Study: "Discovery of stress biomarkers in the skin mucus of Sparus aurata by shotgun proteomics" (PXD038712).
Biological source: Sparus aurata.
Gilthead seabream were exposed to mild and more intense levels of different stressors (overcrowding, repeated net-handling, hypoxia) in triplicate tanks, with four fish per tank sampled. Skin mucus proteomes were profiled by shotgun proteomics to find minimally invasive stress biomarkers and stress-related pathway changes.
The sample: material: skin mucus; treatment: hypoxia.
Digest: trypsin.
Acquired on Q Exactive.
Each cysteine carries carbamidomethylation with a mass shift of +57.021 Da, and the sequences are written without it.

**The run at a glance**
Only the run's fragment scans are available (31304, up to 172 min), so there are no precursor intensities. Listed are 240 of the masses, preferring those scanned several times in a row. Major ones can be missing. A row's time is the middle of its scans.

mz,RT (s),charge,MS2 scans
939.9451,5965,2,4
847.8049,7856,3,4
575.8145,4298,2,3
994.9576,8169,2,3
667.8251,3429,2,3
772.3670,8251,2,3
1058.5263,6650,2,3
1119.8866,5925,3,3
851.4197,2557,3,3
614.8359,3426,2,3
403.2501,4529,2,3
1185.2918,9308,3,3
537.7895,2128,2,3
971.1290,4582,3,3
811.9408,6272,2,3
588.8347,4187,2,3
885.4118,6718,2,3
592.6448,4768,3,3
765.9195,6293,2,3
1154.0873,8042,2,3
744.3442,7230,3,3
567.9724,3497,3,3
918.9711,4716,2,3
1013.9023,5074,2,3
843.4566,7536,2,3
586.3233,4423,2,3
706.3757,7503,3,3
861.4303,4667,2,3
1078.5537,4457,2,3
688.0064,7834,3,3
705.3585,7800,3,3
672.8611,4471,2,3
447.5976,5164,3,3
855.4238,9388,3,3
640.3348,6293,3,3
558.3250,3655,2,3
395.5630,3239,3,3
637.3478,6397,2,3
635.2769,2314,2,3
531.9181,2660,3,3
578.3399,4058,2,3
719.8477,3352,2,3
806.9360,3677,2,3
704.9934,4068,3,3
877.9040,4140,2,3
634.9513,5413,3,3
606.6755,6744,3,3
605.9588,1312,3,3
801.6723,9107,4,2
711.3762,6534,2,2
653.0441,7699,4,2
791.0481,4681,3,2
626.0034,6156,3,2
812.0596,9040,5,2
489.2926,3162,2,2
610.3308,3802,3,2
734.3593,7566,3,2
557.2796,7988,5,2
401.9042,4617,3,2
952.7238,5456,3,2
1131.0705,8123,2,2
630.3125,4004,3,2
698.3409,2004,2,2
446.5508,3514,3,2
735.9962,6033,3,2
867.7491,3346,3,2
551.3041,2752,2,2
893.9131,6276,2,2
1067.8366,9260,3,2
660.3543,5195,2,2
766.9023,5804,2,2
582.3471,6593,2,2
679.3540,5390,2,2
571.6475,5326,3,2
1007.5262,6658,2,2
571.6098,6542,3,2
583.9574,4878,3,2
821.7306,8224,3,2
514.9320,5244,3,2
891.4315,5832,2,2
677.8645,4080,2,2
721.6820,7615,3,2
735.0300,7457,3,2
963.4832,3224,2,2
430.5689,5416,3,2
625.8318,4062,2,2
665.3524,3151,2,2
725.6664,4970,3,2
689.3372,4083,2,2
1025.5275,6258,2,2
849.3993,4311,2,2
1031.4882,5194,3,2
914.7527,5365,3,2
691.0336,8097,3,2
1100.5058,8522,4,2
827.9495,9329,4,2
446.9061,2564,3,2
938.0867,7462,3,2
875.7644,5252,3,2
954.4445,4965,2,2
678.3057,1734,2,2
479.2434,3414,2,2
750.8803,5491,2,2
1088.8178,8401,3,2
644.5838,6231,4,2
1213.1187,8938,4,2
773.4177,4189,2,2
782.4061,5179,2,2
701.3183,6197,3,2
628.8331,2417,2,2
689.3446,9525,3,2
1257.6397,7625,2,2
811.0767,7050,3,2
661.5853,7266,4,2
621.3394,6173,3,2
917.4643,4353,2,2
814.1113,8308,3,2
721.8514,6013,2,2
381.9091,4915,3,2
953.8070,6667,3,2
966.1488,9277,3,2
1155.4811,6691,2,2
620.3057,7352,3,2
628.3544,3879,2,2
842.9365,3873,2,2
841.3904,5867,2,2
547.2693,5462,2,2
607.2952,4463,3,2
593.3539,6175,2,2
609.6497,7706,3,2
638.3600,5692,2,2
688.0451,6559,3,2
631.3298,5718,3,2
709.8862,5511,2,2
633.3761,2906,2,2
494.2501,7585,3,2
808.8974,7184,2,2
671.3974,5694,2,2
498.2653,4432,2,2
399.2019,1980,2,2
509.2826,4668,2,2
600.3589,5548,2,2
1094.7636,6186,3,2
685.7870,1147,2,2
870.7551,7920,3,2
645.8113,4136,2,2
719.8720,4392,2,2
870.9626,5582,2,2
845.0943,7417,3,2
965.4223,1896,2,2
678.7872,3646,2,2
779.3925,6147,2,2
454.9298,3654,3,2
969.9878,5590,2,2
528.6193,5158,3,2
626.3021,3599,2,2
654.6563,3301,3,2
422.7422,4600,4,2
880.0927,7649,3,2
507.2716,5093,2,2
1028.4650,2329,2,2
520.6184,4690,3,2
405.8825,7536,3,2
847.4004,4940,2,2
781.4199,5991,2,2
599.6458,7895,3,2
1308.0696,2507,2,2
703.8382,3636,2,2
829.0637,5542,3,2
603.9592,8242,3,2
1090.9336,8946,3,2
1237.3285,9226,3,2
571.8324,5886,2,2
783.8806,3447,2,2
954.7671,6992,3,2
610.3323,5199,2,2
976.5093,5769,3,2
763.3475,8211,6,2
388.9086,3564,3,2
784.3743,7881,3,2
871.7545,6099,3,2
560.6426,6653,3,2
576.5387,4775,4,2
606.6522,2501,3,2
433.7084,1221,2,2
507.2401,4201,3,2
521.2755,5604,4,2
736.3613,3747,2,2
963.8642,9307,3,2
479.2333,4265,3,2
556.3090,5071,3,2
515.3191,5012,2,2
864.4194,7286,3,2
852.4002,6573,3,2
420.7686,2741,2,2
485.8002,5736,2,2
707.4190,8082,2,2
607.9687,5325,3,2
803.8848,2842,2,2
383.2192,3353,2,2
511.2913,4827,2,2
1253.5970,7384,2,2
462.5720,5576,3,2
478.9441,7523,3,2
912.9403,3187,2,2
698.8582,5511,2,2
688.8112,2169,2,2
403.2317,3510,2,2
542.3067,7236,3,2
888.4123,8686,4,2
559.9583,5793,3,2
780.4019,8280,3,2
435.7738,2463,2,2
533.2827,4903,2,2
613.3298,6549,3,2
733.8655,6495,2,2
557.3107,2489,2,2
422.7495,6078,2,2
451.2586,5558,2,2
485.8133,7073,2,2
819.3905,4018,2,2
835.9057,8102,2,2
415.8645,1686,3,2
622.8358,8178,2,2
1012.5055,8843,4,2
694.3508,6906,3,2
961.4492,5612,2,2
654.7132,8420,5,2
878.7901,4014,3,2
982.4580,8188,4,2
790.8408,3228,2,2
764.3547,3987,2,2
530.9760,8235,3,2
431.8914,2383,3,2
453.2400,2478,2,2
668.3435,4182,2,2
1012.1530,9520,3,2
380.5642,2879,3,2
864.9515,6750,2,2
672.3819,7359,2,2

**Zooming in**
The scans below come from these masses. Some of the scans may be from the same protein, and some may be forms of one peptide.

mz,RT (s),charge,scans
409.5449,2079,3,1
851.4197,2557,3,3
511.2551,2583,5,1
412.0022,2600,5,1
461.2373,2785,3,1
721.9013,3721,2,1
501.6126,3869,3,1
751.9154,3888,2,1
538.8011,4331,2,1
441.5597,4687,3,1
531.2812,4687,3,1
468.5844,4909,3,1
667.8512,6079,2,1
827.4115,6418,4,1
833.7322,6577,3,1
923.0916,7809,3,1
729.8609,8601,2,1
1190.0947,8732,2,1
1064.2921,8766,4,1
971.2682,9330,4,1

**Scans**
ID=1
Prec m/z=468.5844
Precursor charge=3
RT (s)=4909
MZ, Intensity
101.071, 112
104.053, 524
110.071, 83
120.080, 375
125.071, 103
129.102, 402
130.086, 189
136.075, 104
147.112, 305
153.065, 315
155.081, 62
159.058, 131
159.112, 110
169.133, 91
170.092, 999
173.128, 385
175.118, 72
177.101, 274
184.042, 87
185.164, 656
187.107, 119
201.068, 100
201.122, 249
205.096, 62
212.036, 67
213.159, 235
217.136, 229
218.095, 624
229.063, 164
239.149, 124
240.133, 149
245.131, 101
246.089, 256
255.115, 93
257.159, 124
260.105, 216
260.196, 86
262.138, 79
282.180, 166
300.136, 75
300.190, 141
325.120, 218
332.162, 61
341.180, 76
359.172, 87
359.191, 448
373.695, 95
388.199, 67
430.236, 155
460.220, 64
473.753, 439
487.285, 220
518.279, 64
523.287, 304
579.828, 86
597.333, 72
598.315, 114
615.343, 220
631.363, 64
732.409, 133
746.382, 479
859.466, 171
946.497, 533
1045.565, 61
Assigned peaks: y1 +K 147.112; y2 +D 262.138; y3 +P 359.191; y4 +K 487.285; y5 +Q 615.343; y6 +M 746.382; y6++ 373.695; y7 +L 859.466; y7++ 430.236; y8 +S 946.497; y8++ 473.753; y10++ +LV 579.828; b2 +NM 246.089; b3 +L 359.172; y1-H2O 129.102; y1-NH3 130.086; y3-H2O 341.180; y5-H2O 597.333; y5-NH3 598.315; b2-NH3 229.063; a2 218.095; int VS-CO 159.112; int SL-CO 173.128; int LV-CO 185.164; int VS 187.107; int SL 201.122; int LV 213.159; int ML-CO 217.136; int ML 245.131; int QK 257.159; int MQ 260.105; int LVS-H2O 282.180; int LVS 300.190; int SLM 332.162; int MQK 388.199; int SLMQ 460.220; Q immonium 101.071; M immonium 104.053
Hits:
  NMLVSLMQKPDK (prob. 99%)
Source protein: Zgc:136872 (LOC115565930, A0A671WTC6)

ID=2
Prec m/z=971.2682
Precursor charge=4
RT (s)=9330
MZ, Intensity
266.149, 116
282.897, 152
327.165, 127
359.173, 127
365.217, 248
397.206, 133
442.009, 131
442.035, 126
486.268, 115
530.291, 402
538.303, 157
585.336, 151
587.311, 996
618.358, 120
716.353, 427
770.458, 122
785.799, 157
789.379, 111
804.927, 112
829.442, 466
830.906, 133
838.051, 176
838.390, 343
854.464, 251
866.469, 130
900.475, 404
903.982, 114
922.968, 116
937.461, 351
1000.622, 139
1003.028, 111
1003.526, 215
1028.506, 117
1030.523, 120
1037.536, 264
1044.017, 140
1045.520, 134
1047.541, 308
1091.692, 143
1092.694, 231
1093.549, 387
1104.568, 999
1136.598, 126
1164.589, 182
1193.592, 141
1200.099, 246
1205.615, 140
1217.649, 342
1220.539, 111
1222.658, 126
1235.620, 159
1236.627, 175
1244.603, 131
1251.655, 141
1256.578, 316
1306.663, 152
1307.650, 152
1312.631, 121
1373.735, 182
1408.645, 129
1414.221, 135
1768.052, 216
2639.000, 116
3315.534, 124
Assigned peaks: no ion series assigned
Hits: not identified
A peptide near this m/z would explain some peaks: AWGPGLEGGIVGKPAAFVVESIGTDVGVLGFAIEGPSQAK (4+, m/z 971.02): y5 530.291; y6 587.311; y7 716.353; y8 829.442; y9 900.475; b11 1037.536; y10 1047.541; y11 1104.568; y12 1217.649; b13 1222.658; y14 1373.735

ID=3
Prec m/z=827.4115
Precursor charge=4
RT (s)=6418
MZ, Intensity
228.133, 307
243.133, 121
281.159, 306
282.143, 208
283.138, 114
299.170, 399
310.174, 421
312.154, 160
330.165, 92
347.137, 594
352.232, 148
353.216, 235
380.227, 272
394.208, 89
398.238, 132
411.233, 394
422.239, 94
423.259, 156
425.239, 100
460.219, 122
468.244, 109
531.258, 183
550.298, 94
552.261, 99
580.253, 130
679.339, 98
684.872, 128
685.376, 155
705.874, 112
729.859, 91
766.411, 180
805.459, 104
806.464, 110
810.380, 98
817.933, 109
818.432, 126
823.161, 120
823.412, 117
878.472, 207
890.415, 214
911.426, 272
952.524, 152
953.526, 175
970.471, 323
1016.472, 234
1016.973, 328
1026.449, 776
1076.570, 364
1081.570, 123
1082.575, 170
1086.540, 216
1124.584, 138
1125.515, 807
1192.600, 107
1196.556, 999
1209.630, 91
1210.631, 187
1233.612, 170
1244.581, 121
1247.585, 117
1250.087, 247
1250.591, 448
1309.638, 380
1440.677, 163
Assigned peaks: y2 +YK 310.174; y3 +I 423.259; y9 1086.540; y10 +F 1233.612; y17++ 1016.472; y21++ 1250.087; y25+++ 970.471; b2 +QV 228.133; b3 +A 299.170; b4 +V 398.238; y12-NH3 1440.677; b3-H2O 281.159; b3-NH3 282.143; b4-H2O 380.227; p-NH3++++ 823.161; int PQG 283.138; int PQGK 411.233; int PIEQ 468.244; p-NH3++++ M+1 823.412; y17++ M+1 1016.973; y21++ M+1 1250.591
Hits:
  QVAVPQGKPIEQPQFSDSHFGNSEYLIYK (prob. 90%)
Source protein: Poly [ADP-ribose] polymerase (PARP3, A0A671UE98)
Likely co-fragmented peptide: TNMLAVDTMEQFQK (2+, m/z 828.39): b3 347.137; y3 422.239; b4 460.219; b5 531.258; y4 550.298; y5 679.339; y6 810.380; y7 911.426; y8 1026.449; y9 1125.515; y10 1196.556; y11 1309.638

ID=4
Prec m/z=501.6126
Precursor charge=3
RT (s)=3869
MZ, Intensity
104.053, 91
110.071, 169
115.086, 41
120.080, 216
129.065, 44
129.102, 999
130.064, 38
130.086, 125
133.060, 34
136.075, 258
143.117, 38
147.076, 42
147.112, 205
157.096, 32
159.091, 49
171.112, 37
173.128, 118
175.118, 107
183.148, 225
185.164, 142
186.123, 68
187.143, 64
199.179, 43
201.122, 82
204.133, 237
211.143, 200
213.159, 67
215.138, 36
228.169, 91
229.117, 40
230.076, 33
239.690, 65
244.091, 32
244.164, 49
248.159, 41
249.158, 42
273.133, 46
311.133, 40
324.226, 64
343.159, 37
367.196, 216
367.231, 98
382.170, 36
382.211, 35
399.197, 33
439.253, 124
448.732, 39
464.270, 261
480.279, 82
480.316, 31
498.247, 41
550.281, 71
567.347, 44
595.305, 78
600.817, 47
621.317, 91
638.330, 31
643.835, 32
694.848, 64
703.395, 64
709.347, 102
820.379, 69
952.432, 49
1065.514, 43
Assigned peaks: y1 +K 147.112; y2 +G 204.133; y3 +Y 367.196; y4 +L 480.279; y5 +D 595.305; y6 +N 709.347; y8 +DQ 952.432; y9 +L 1065.514; y11++ +PL 638.330; b2 +VK 228.169; y1-H2O 129.102; y1-NH3 130.086; y2-H2O 186.123; y7-NH3 820.379; b2-NH3 211.143; int PLL 324.226; int NDL 343.159; int PLLD 439.253; Y immonium 136.075
Hits:
  VKPLLDQNDLYGK (prob. 99%)
Source protein: Splicing factor 3a, subunit 3 (SF3A3, A0A671W3R5)

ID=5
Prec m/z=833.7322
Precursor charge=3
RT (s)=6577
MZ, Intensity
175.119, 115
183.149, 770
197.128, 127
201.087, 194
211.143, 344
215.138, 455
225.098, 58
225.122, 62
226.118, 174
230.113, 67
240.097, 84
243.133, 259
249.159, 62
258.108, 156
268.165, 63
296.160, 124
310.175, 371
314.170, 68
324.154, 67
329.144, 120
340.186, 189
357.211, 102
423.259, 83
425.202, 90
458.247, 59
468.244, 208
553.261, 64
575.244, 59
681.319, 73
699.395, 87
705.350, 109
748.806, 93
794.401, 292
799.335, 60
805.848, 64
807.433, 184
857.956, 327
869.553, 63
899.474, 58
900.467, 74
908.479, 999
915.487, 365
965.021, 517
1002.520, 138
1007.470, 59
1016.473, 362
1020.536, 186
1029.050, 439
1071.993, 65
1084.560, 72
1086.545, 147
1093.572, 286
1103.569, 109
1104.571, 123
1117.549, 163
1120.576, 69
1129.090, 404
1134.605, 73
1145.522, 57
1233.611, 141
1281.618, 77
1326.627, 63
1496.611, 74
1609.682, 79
Compared with scan 3, this peptide measures about 807.44 Da lighter. Recurring here: that scan's y2, y3, y9, y10 and y17++.
Assigned peaks: y2 +YK 310.175; y3 +I 423.259; y7 915.487; y7++ 458.247; y9 +GN 1086.545; y10 +F 1233.611; y17++ 1016.473; b2 +PI 211.143; b3 +E 340.186; b4 +Q 468.244; y17-H2O++ 1007.470; y18-NH3++ 1071.993; a2 183.149; int PQFSD 575.244
Hits:
  PIEQPQFSDSHFGNSEYLIYK (prob. 90%)
Source protein: Poly [ADP-ribose] polymerase (PARP3, A0A671UE98)

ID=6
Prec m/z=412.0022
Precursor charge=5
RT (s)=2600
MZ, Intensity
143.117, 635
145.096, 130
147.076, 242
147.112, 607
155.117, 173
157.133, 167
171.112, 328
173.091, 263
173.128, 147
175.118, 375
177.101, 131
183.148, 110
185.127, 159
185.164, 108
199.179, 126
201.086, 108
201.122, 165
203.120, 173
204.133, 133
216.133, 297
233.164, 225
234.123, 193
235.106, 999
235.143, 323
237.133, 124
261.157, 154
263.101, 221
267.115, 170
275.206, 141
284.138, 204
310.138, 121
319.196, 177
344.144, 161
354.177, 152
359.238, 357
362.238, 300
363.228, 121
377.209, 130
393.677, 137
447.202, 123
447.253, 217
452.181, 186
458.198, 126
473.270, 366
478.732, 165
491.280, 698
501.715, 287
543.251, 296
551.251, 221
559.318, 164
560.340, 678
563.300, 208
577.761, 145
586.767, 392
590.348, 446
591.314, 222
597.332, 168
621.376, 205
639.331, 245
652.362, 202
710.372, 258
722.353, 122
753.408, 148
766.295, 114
Assigned peaks: y1 +K 147.112; y2 +K 275.206; y3 +S 362.238; y4 +E 491.280; y5 +V 590.348; y6 +Y 753.408; y6++ 377.209; b2 +AV 171.112; b8++ 478.732; b9++ +E 543.251; b10++ +S 586.767; y4-H2O 473.270; b10-H2O++ 577.761; a2 143.117
Hits:
  AVVHYRDDESMYVESKK (prob. 99%)
Source protein: Arp2/3 complex 34 kDa subunit (ARPC2, A0A671WW86)

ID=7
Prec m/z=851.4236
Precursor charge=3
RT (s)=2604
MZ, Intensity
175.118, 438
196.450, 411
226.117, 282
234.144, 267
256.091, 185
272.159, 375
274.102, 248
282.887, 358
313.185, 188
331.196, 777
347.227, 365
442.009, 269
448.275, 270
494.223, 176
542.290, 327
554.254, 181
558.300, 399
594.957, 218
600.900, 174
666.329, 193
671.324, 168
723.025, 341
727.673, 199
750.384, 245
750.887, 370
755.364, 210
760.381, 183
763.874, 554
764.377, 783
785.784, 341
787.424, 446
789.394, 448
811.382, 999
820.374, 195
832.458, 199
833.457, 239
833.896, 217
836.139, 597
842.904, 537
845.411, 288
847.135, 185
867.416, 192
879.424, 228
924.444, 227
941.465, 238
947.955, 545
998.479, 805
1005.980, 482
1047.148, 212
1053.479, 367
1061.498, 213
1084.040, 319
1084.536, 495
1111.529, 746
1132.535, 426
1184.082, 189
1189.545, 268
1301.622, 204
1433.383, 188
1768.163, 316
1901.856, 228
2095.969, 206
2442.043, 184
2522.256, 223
Assigned peaks: y2 +SK 234.144; y3 +P 331.196; y5 +PN 542.290; y9 941.465; y14++ 750.384; y16++ +EE 879.424; y17++ +H 947.955; y18++ +T 998.479; y21+++ +LGI 760.381; y22+++ +S 789.394; b3 +GES 274.102; b9 924.444; b10 +E 1053.479; b19++ 1005.980; b21++ +PN 1111.529; y3-H2O 313.185; b3-H2O 256.091; p-H2O+++ 845.411; int GIT 272.159; y14++ M+1 750.887
Hits:
  GESLGITHEEPAPHRPTSNPNPSK (prob. 90%)
Source protein: Cysteine and glycine-rich protein 1 (CSRP1, A0A671WEY6)

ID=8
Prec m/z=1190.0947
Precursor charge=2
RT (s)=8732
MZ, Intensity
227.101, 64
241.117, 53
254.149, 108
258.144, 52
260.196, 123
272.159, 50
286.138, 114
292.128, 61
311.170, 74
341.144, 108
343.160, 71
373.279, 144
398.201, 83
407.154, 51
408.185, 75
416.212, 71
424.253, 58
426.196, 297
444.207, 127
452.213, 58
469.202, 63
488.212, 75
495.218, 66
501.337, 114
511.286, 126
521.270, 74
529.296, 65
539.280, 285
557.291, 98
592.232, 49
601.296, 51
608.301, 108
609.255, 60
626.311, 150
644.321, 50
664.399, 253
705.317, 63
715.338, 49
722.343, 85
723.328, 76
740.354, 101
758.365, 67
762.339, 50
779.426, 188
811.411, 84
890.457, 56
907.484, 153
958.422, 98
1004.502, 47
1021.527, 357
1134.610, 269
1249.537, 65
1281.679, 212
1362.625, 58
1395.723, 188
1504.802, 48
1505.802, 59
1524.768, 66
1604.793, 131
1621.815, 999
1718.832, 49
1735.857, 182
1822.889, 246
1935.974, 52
Assigned peaks: y2 +LK 260.196; y3 +L 373.279; y4 +Q 501.337; y5 +Y 664.399; y6 +D 779.426; y7 +Q 907.484; y8 +N 1021.527; y9 +L 1134.610; y10 +F 1281.679; y11 +N 1395.723; y12 +E 1524.768; y13 +P 1621.815; y13++ 811.411; y14 +N 1735.857; y15 +S 1822.889; y16 +L 1935.974; b3 +DGL 286.138; b4 +G 343.160; b5 +T 444.207; b6 +L 557.291; b7 +S 644.321; b8 +N 758.365; y7-NH3 890.457; y8-NH3 1004.502; y13-NH3 1604.793; y14-NH3 1718.832; b5-H2O 426.196; b6-H2O 539.280; b7-H2O 626.311; b8-H2O 740.354; a3 258.144; a5 416.212; a6 529.296; int PE 227.101; int LGT-H2O 254.149; int LGT 272.159; int YQ 292.128; int NPE 341.144; int QDY 407.154; int PENF 488.212; int PENFL 601.296; int PENFLN 715.338
Hits:
  DGLGTLSNPENFLNQDYQLLK (prob. 99%)
Source protein: Zgc:136872 (LOC115565930, A0A671WTC6)

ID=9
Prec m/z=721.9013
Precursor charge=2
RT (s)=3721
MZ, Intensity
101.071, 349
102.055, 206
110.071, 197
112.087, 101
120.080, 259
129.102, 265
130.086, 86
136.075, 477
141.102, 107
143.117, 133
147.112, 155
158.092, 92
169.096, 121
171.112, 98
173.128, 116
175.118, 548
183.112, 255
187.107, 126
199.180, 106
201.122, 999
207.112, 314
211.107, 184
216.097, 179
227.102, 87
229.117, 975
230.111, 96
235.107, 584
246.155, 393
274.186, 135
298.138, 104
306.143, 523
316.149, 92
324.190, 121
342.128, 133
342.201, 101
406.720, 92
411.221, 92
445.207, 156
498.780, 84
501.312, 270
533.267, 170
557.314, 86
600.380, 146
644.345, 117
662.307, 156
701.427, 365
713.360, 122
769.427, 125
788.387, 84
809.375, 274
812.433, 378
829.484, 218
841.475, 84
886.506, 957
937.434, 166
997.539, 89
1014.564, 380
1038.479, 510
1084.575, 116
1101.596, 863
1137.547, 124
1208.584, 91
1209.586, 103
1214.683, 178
Assigned peaks: y1 +R 175.118; y2 +V 274.186; y4 +NL 501.312; y5 +V 600.380; y6 +T 701.427; y7 +Q 829.484; y8 +G 886.506; y9 +Q 1014.564; y10 +S 1101.596; y11 +I 1214.683; b2 +EV 229.117; b3 +I 342.201; y1-NH3 158.092; y9-NH3 997.539; y9-H2O++ 498.780; y10-NH3 1084.575; b2-H2O 211.107; b3-H2O 324.190; b4-H2O 411.221; a1 102.055; a2 201.122; int SQ 216.097; int QT 230.111; Q immonium 101.071; R-NH3 immonium 112.087
Hits:
  EVISQGQTVNLVR (prob. 99%)
Source protein: a variant or close relative of Zgc:136872 (LOC115565930, A0A671WTC6)
Likely co-fragmented peptide: YAAVTQFEATDAR (2+, m/z 721.85): b2 235.107; y2 246.155; b3 306.143; y5 533.267; y6 662.307; y7 809.375; y8 937.434; y9 1038.479; y10 1137.547; y11 1208.584

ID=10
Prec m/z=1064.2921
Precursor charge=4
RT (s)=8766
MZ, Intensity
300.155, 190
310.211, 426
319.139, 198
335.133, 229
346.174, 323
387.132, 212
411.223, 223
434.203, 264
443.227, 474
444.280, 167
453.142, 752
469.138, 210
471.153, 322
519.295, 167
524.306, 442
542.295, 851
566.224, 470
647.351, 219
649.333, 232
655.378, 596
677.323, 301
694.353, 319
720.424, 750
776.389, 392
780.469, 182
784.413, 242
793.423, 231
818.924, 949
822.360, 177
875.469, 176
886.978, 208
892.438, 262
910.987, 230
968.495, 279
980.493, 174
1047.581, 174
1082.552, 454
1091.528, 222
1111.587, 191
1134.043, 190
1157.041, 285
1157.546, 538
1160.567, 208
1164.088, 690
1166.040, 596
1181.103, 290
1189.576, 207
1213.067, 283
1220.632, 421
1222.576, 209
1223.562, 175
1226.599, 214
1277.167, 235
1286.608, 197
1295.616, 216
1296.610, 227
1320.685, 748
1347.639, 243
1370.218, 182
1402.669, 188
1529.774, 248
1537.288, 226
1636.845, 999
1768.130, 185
Assigned peaks: y5 519.295; y6 +Q 647.351; y7 +H 784.413; y10 +EVV 1111.587; y15 1636.845; y15++ 818.924; y16++ +L 875.469; y17++ +A 910.987; y18++ +D 968.495; y20++ +DL 1082.552; y21++ +Y 1164.088; y21+++ 776.389; y22++ +L 1220.632; y23++ +L 1277.167; y24++ +S 1320.685; y25++ +V 1370.218; y28++ +GYN 1537.288; b4 434.203; b6 +FL 694.353; b7 +V 793.423; b6-NH3 677.323; int LDA 300.155; int GNF 319.139; int YGN 335.133
Hits:
  VYGNFLVSTEAGYNVSLLYDLDALPANKDEVVHQAGMLK (prob. 99%)
Source protein: Arp2/3 complex 34 kDa subunit (ARPC2, A0A671WW86)

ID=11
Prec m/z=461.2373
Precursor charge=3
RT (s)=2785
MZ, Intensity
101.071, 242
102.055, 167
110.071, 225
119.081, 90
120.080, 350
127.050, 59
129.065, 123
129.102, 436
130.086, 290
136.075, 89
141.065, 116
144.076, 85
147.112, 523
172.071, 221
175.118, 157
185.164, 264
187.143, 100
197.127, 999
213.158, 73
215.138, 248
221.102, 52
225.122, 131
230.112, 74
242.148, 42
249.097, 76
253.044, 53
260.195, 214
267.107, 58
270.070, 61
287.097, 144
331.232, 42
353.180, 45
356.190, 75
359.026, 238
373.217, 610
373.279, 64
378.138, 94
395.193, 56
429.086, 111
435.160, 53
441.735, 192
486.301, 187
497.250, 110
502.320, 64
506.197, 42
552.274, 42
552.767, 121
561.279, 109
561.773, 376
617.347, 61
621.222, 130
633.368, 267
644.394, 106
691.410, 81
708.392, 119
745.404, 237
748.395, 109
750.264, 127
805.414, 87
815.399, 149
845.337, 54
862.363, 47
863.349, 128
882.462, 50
Assigned peaks: y1 +K 147.112; y2 +L 260.195; y3 +L 373.279; y3++ 187.143; y4 +E 502.320; y5 +D 617.347; y7 +GA 745.404; y8 +H 882.462; y8++ 441.735; y1-H2O 129.102; y1-NH3 130.086; y9-H2O++ 497.250; y10-H2O++ 561.279; y10-NH3++ 561.773; b2-H2O 225.122; b3-H2O 353.180; b8-H2O 862.363; b8-NH3 863.349; a1 102.055; a2 215.138; Q immonium 101.071; H immonium 110.071
Hits:
  ELQEHGADELLK (prob. 99%)
Source protein: Arp2/3 complex 34 kDa subunit (ARPC2, A0A671WW86)
Likely co-fragmented peptide: NGDFLPTR (2+, m/z 460.24): b2 172.071; y1 175.118; b3 287.097; y3 373.217; y4 486.301; y5 633.368; y6 748.395; y7 805.414

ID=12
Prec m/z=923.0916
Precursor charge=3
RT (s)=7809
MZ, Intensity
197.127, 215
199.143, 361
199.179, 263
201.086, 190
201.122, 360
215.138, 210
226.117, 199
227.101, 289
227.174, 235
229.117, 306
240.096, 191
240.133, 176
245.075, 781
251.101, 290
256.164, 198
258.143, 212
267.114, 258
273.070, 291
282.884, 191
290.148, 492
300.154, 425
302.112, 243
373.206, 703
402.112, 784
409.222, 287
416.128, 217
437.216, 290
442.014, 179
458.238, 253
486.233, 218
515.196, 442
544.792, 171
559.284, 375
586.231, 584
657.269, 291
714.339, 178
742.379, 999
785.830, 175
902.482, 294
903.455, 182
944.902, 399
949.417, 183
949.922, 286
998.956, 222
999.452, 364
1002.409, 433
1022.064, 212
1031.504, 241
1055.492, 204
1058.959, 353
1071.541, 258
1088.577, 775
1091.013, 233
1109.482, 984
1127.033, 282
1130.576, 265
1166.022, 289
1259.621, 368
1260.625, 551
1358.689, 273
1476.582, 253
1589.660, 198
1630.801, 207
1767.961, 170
Assigned peaks: y7 742.379; y17++ 944.902; y18++ +D 1002.409; y19++ +L 1058.959; y20++ +T 1109.482; y21++ +I 1166.022; b3 +AAF 290.148; b4 +F 437.216; a4 409.222; int PAG 226.117
Hits:
  AAFFITLDDEEQGMRGEDPAGNLDR (prob. 90%)
Source protein: carnitine O-palmitoyltransferase (cpt1a2b, A0A671X9D7)

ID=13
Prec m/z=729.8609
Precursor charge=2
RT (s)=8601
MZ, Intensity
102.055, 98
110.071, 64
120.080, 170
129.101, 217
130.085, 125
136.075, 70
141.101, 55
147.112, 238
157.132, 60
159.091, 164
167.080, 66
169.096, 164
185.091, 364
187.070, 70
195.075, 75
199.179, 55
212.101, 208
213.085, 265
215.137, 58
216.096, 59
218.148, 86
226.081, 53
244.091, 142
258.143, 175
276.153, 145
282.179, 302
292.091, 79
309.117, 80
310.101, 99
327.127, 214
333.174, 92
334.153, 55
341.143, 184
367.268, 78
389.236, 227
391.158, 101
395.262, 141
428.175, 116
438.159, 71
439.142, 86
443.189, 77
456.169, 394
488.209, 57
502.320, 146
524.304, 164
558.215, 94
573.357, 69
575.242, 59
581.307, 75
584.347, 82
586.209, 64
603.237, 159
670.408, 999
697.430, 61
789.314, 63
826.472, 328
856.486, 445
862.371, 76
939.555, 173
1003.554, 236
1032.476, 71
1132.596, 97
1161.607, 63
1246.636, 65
Assigned peaks: y1 +K 147.112; y2 +E 276.153; y3 +L 389.236; y4 +L 502.320; y5 +A 573.357; y6 +P 670.408; y7 +W 856.486; y8 +F 1003.554; y9 +E 1132.596; y10 +N 1246.636; b2 +DP 213.085; b3 +N 327.127; b4 +E 456.169; b5 +F 603.237; b6 +W 789.314; y1-H2O 129.101; y1-NH3 130.085; y2-H2O 258.143; b2-H2O 195.075; b3-H2O 309.117; b3-NH3 310.101; b4-H2O 438.159; b4-NH3 439.142; b5-NH3 586.209; a2 185.091; a4 428.175; a5 575.242; int PA-CO 141.101; int PA 169.096; int PN 212.101; int NE-CO 216.096; int NE-H2O 226.081; int NE 244.091; int PAL 282.179; int FW 334.153; int PNE 341.143; int NEF 391.158; int PALL 395.262; int PNEF 488.209; int PALLE 524.304; E immonium 102.055; F immonium 120.080; W immonium 159.091
Hits:
  DPNEFWPALLEK (prob. 90%)
Source protein: Zgc:136872 (LOC115565930, A0A671WTC6)
Likely co-fragmented peptide: RILNSLELLTGLDEDAVDAK (3+, m/z 729.06): y2 218.148; y3 333.174; b5 584.347; b6 697.430; b7 826.472; y8 862.371; b8 939.555; y10 1032.476

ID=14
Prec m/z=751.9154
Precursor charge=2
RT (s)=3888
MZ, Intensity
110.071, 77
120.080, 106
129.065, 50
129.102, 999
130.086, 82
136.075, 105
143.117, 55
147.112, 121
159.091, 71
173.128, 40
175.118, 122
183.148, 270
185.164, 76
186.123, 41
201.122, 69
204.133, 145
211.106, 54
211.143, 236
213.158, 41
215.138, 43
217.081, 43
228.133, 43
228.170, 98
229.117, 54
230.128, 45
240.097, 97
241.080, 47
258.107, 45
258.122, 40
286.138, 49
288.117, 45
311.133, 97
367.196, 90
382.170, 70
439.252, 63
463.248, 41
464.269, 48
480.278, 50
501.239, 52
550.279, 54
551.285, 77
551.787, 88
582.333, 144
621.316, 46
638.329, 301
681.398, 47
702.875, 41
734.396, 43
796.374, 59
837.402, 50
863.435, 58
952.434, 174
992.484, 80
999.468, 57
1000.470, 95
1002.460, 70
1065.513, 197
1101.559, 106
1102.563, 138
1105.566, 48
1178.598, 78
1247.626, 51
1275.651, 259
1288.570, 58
Same neutral mass as scan 4, in a different charge state and at about the same time. The peaks in common include that scan's b2, y1, y2, y3, y4, y8, y9 and y11++.
Assigned peaks: y1 +K 147.112; y2 +G 204.133; y3 +Y 367.196; y4 +L 480.278; y7 +QND 837.402; y8 +D 952.434; y9 +L 1065.513; y10 +L 1178.598; y11 +P 1275.651; y11++ 638.329; b2 +VK 228.170; y1-H2O 129.102; y1-NH3 130.086; y2-H2O 186.123; y4-NH3 463.248; b2-NH3 211.143; int PLLD 439.252; Y immonium 136.075
Hits:
  VKPLLDQNDLYGK (prob. 99%)
Source protein: Splicing factor 3a, subunit 3 (SF3A3, A0A671W3R5)
Likely co-fragmented peptide: EQAALEELASSQTK (2+, m/z 752.88): b2 258.107; y5 550.279; y6 621.316; y7 734.396; y9 992.484; y10 1105.566

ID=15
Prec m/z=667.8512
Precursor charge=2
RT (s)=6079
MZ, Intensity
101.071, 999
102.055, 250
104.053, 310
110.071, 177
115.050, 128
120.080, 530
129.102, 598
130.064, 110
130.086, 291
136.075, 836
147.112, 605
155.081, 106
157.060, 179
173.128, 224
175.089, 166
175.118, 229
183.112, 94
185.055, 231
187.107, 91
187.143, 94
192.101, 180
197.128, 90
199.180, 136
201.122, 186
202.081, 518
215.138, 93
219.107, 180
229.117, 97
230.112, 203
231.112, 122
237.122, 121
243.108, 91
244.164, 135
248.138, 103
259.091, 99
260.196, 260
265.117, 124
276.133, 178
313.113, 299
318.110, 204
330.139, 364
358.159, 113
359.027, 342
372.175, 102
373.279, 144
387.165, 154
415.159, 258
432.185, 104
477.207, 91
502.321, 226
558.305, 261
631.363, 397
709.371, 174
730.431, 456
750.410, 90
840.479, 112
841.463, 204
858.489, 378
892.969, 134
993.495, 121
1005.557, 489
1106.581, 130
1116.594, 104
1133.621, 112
Assigned peaks: y1 +K 147.112; y2 +L 260.196; y3 +L 373.279; y4 +E 502.321; y5 +E 631.363; y6 +V 730.431; y7 +Q 858.489; y8 +F 1005.557; y9 +Q 1133.621; b2 +SN 202.081; b3 +Q 330.139; b4 +F 477.207; y1-H2O 129.102; y1-NH3 130.086; y7-H2O 840.479; y7-NH3 841.463; y9-NH3 1116.594; y9-H2O++ 558.305; b2-NH3 185.055; b3-NH3 313.113; int VE-CO 201.122; int VE 229.117; int NQ 243.108; int QF-CO 248.138; int EE 259.091; int QF 276.133; int VEE 358.159; int EEL 372.175; Q immonium 101.071; E immonium 102.055; F immonium 120.080
Hits:
  SNQFQVEELLK (prob. 99%)
Source protein: AIG1-type G domain-containing protein (A0A671UTJ4)

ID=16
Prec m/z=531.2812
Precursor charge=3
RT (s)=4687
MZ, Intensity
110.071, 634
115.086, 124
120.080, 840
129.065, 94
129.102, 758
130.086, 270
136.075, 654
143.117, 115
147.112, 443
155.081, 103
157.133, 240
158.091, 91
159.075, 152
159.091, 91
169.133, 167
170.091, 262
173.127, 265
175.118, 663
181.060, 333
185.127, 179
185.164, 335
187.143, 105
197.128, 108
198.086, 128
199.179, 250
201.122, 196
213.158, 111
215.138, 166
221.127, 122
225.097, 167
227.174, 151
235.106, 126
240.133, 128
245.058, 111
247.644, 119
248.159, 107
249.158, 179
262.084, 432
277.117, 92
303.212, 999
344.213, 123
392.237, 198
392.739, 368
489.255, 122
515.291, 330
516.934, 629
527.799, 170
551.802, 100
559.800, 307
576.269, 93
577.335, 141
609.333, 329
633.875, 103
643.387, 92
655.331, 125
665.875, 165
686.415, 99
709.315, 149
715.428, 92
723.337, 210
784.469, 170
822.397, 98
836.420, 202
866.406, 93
Assigned peaks: y1 +R 175.118; y2 +K 303.212; y4 +PD 515.291; y5 +K 643.387; y9++ 559.800; y10++ +V 609.333; y11++ +L 665.875; b2 +NM[Oxidation] 262.084; y1-NH3 158.091; y9-CH4SO++ 527.799; y10-CH4SO++ 577.335; y11-CH4SO++ 633.875; b2-CH4SO 198.086; b2-NH3 245.058
Hits:
  NM[Oxidation]LVSLM[Oxidation]QKPDKR (prob. 99%)
Source protein: Zgc:136872 (LOC115565930, A0A671WTC6)

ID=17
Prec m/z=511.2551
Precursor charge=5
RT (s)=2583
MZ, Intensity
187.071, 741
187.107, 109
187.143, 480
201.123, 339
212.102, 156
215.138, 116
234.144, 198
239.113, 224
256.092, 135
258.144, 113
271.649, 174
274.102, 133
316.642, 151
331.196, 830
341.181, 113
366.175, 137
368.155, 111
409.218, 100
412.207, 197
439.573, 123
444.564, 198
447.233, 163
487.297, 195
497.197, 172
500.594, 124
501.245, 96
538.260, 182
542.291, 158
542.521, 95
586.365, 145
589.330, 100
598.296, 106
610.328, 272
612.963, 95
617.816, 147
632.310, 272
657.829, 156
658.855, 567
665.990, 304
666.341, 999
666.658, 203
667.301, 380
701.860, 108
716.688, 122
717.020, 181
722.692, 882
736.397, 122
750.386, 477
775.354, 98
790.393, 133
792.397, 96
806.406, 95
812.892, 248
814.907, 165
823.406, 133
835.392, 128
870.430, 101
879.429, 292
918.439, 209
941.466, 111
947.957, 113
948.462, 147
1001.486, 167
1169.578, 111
The same neutral mass as scan 7, at another charge and at about the same time. Recurring here: that scan's b3, y2, y3, y5, y9, y14++, y16++ and y17++.
Assigned peaks: y2 +SK 234.144; y3 +P 331.196; y5 +PN 542.291; y5++ 271.649; y9 941.466; y11++ +HR 617.816; y12++ +P 666.341; y12+++ 444.564; y13++ +A 701.860; y14++ +P 750.386; y14+++ 500.594; y15++ +E 814.907; y16++ +E 879.429; y17++ +H 947.957; y17+++ 632.310; y18+++ +T 665.990; y20+++ +GI 722.692; b2 +GE 187.071; b3 +S 274.102; y12-NH3++ 657.829; y16-H2O++ 870.430; b3-H2O 256.092; int IT-CO 187.143; int SL 201.123; int NP 212.102; int IT 215.138; int TH 239.113; int SLG 258.144; int THE 368.155; int GITH 409.218; int THEE 497.197; y17++ M+1 948.462
Hits:
  GESLGITHEEPAPHRPTSNPNPSK (prob. 99%)
Source protein: Cysteine and glycine-rich protein 1 (CSRP1, A0A671WEY6)

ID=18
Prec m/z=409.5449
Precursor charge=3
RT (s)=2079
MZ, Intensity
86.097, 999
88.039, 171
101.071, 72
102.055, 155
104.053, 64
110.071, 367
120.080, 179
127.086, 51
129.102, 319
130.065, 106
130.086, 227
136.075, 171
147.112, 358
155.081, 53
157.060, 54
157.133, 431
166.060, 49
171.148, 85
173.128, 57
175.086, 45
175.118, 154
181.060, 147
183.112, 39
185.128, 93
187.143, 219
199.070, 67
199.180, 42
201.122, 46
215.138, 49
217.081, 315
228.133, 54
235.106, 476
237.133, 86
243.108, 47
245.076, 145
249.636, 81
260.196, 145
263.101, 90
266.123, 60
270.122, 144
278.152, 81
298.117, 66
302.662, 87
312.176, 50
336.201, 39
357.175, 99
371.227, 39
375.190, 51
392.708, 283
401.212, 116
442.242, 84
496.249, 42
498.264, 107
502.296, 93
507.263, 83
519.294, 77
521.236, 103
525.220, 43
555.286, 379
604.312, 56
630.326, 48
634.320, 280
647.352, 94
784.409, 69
Against scan 10, this peptide measures about 3027.53 Da lighter. Recurring here: that scan's y5, y6 and y7.
Assigned peaks: y1 +K 147.112; y2 +L 260.196; y5 +AGM 519.294; y6 +Q 647.352; y7 +H 784.409; y7++ 392.708; y8++ +V 442.242; b2 +DE 245.076; y1-H2O 129.102; y1-NH3 130.086; y6-NH3 630.326; a1 88.039; a2 217.081; int VVH 336.201; L/I immonium 86.097; Q immonium 101.071; E immonium 102.055; M immonium 104.053; H immonium 110.071
Hits:
  DEVVHQAGMLK (prob. 99%)
Source protein: Arp2/3 complex 34 kDa subunit (ARPC2, A0A671WW86)

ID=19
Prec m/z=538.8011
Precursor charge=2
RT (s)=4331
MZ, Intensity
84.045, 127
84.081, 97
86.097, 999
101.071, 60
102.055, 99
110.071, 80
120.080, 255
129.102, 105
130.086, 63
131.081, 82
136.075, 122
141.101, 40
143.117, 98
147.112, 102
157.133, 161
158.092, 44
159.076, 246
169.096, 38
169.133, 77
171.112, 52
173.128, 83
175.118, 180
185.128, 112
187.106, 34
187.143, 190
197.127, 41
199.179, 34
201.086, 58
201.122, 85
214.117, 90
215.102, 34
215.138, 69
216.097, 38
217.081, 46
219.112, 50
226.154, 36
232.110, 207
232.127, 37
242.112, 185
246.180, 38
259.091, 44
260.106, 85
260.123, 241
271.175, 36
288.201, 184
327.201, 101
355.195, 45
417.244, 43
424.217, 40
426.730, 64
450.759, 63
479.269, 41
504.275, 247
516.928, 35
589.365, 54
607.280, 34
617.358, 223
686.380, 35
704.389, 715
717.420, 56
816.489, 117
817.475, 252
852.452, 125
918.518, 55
Assigned peaks: y1 +R 175.118; y2 +L 288.201; y3 +E 417.244; y4 +S 504.275; y5 +L 617.358; y6 +S 704.389; y7 +L 817.475; y8 +T 918.518; b2 +TG 159.076; b3 +T 260.123; y1-NH3 158.092; y2-NH3 271.175; y6-H2O 686.380; y8-H2O++ 450.759; y9-H2O++ 479.269; b3-H2O 242.112; b4-H2O 355.195; a2 131.081; a3 232.127; int LS-CO 173.128; int TL-CO 187.143; int TL-H2O 197.127; int LS 201.122; int TL 215.138; int SE 217.081; E-H2O immonium 84.045; L/I immonium 86.097; E immonium 102.055
Hits:
  TGTLSLSELR (prob. 99%)
Source protein: Zgc:136872 (LOC115565930, A0A671WTC6)

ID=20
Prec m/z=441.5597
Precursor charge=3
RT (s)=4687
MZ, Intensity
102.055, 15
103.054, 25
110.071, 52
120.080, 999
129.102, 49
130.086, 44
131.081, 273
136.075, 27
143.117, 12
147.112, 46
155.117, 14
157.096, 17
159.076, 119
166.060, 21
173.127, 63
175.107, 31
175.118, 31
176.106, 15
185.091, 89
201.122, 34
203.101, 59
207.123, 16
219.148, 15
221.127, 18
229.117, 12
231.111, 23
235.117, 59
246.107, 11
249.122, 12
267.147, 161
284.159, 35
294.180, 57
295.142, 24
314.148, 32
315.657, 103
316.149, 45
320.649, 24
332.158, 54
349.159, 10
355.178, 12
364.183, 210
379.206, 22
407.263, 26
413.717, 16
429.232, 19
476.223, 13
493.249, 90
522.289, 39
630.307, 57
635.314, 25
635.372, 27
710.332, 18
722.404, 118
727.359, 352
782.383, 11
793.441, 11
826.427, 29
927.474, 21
Assigned peaks: y1 +R 175.118; y3 +FG 379.206; y4 +N 493.249; y5 +H 630.307; y5++ 315.657; y6 +P 727.359; y6++ 364.183; y7 +V 826.427; y7++ 413.717; y8 +T 927.474; b2 +FF 295.142; y4-NH3 476.223; y6-NH3 710.332; a2 267.147; int TV-CO 173.127; int TT-CO 175.107; int TT-H2O 185.091; int TV 201.122; int TT 203.101; int PH-CO 207.123; int FT-CO 221.127; int FT-H2O 231.111; int PH 235.117; int FT 249.122; int PHN 349.159; H immonium 110.071; F immonium 120.080
Hits:
  FFTTVPHNFGR (prob. 99%)
Source protein: Poly [ADP-ribose] polymerase (PARP3, A0A671UE98)
Likely co-fragmented peptide: SASLDLFK (2+, m/z 440.74): y1 147.112; b2 159.076; b3 246.107; y2 294.180; y3 407.263; y4 522.289; y5 635.372; y6 722.404; y7 793.441

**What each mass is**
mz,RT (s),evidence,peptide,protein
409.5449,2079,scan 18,DEVVHQAGMLK,ARPC2
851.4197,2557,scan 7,GESLGITHEEPAPHRPTSNPNPSK,CSRP1
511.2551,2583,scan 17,GESLGITHEEPAPHRPTSNPNPSK,CSRP1
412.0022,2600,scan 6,AVVHYRDDESMYVESKK,ARPC2
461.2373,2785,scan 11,ELQEHGADELLK,ARPC2
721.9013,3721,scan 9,EVISQGQTVNLVR,a variant or close relative of Zgc:136872 (A0A671WTC6)
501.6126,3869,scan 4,VKPLLDQNDLYGK,SF3A3
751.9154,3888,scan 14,VKPLLDQNDLYGK,SF3A3
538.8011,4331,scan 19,TGTLSLSELR,Zgc:136872 (A0A671WTC6)
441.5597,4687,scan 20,FFTTVPHNFGR,PARP3
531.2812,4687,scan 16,NM[Oxidation]LVSLM[Oxidation]QKPDKR,Zgc:136872 (A0A671WTC6)
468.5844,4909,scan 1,NMLVSLMQKPDK,Zgc:136872 (A0A671WTC6)
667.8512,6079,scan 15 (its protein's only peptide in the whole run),SNQFQVEELLK,AIG1-type G domain-containing protein (A0A671UTJ4) (rests on one peptide)
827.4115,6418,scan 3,QVAVPQGKPIEQPQFSDSHFGNSEYLIYK,PARP3
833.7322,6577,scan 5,PIEQPQFSDSHFGNSEYLIYK,PARP3
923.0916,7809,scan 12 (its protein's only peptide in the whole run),AAFFITLDDEEQGMRGEDPAGNLDR,cpt1a2b (rests on one peptide)
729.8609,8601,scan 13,DPNEFWPALLEK,Zgc:136872 (A0A671WTC6)
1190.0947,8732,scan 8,DGLGTLSNPENFLNQDYQLLK,Zgc:136872 (A0A671WTC6)
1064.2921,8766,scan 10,VYGNFLVSTEAGYNVSLLYDLDALPANKDEVVHQAGMLK,ARPC2
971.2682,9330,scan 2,unknown,-

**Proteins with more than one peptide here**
- Scans 1, 8, 9, 13, 16 and 19: 6 peptides of Zgc:136872 (LOC115565930, A0A671WTC6) or of its close relatives.
- Scans 3, 5 and 20: 3 peptides of Poly [ADP-ribose] polymerase (PARP3, A0A671UE98). These scans cover residues 269-279 and 502-530 of its 545 residues.
- Scans 6, 10, 11 and 18: 4 peptides of Arp2/3 complex 34 kDa subunit (ARPC2, A0A671WW86). These scans cover residues 66-77, 79-117 and 142-158 of its 299 residues.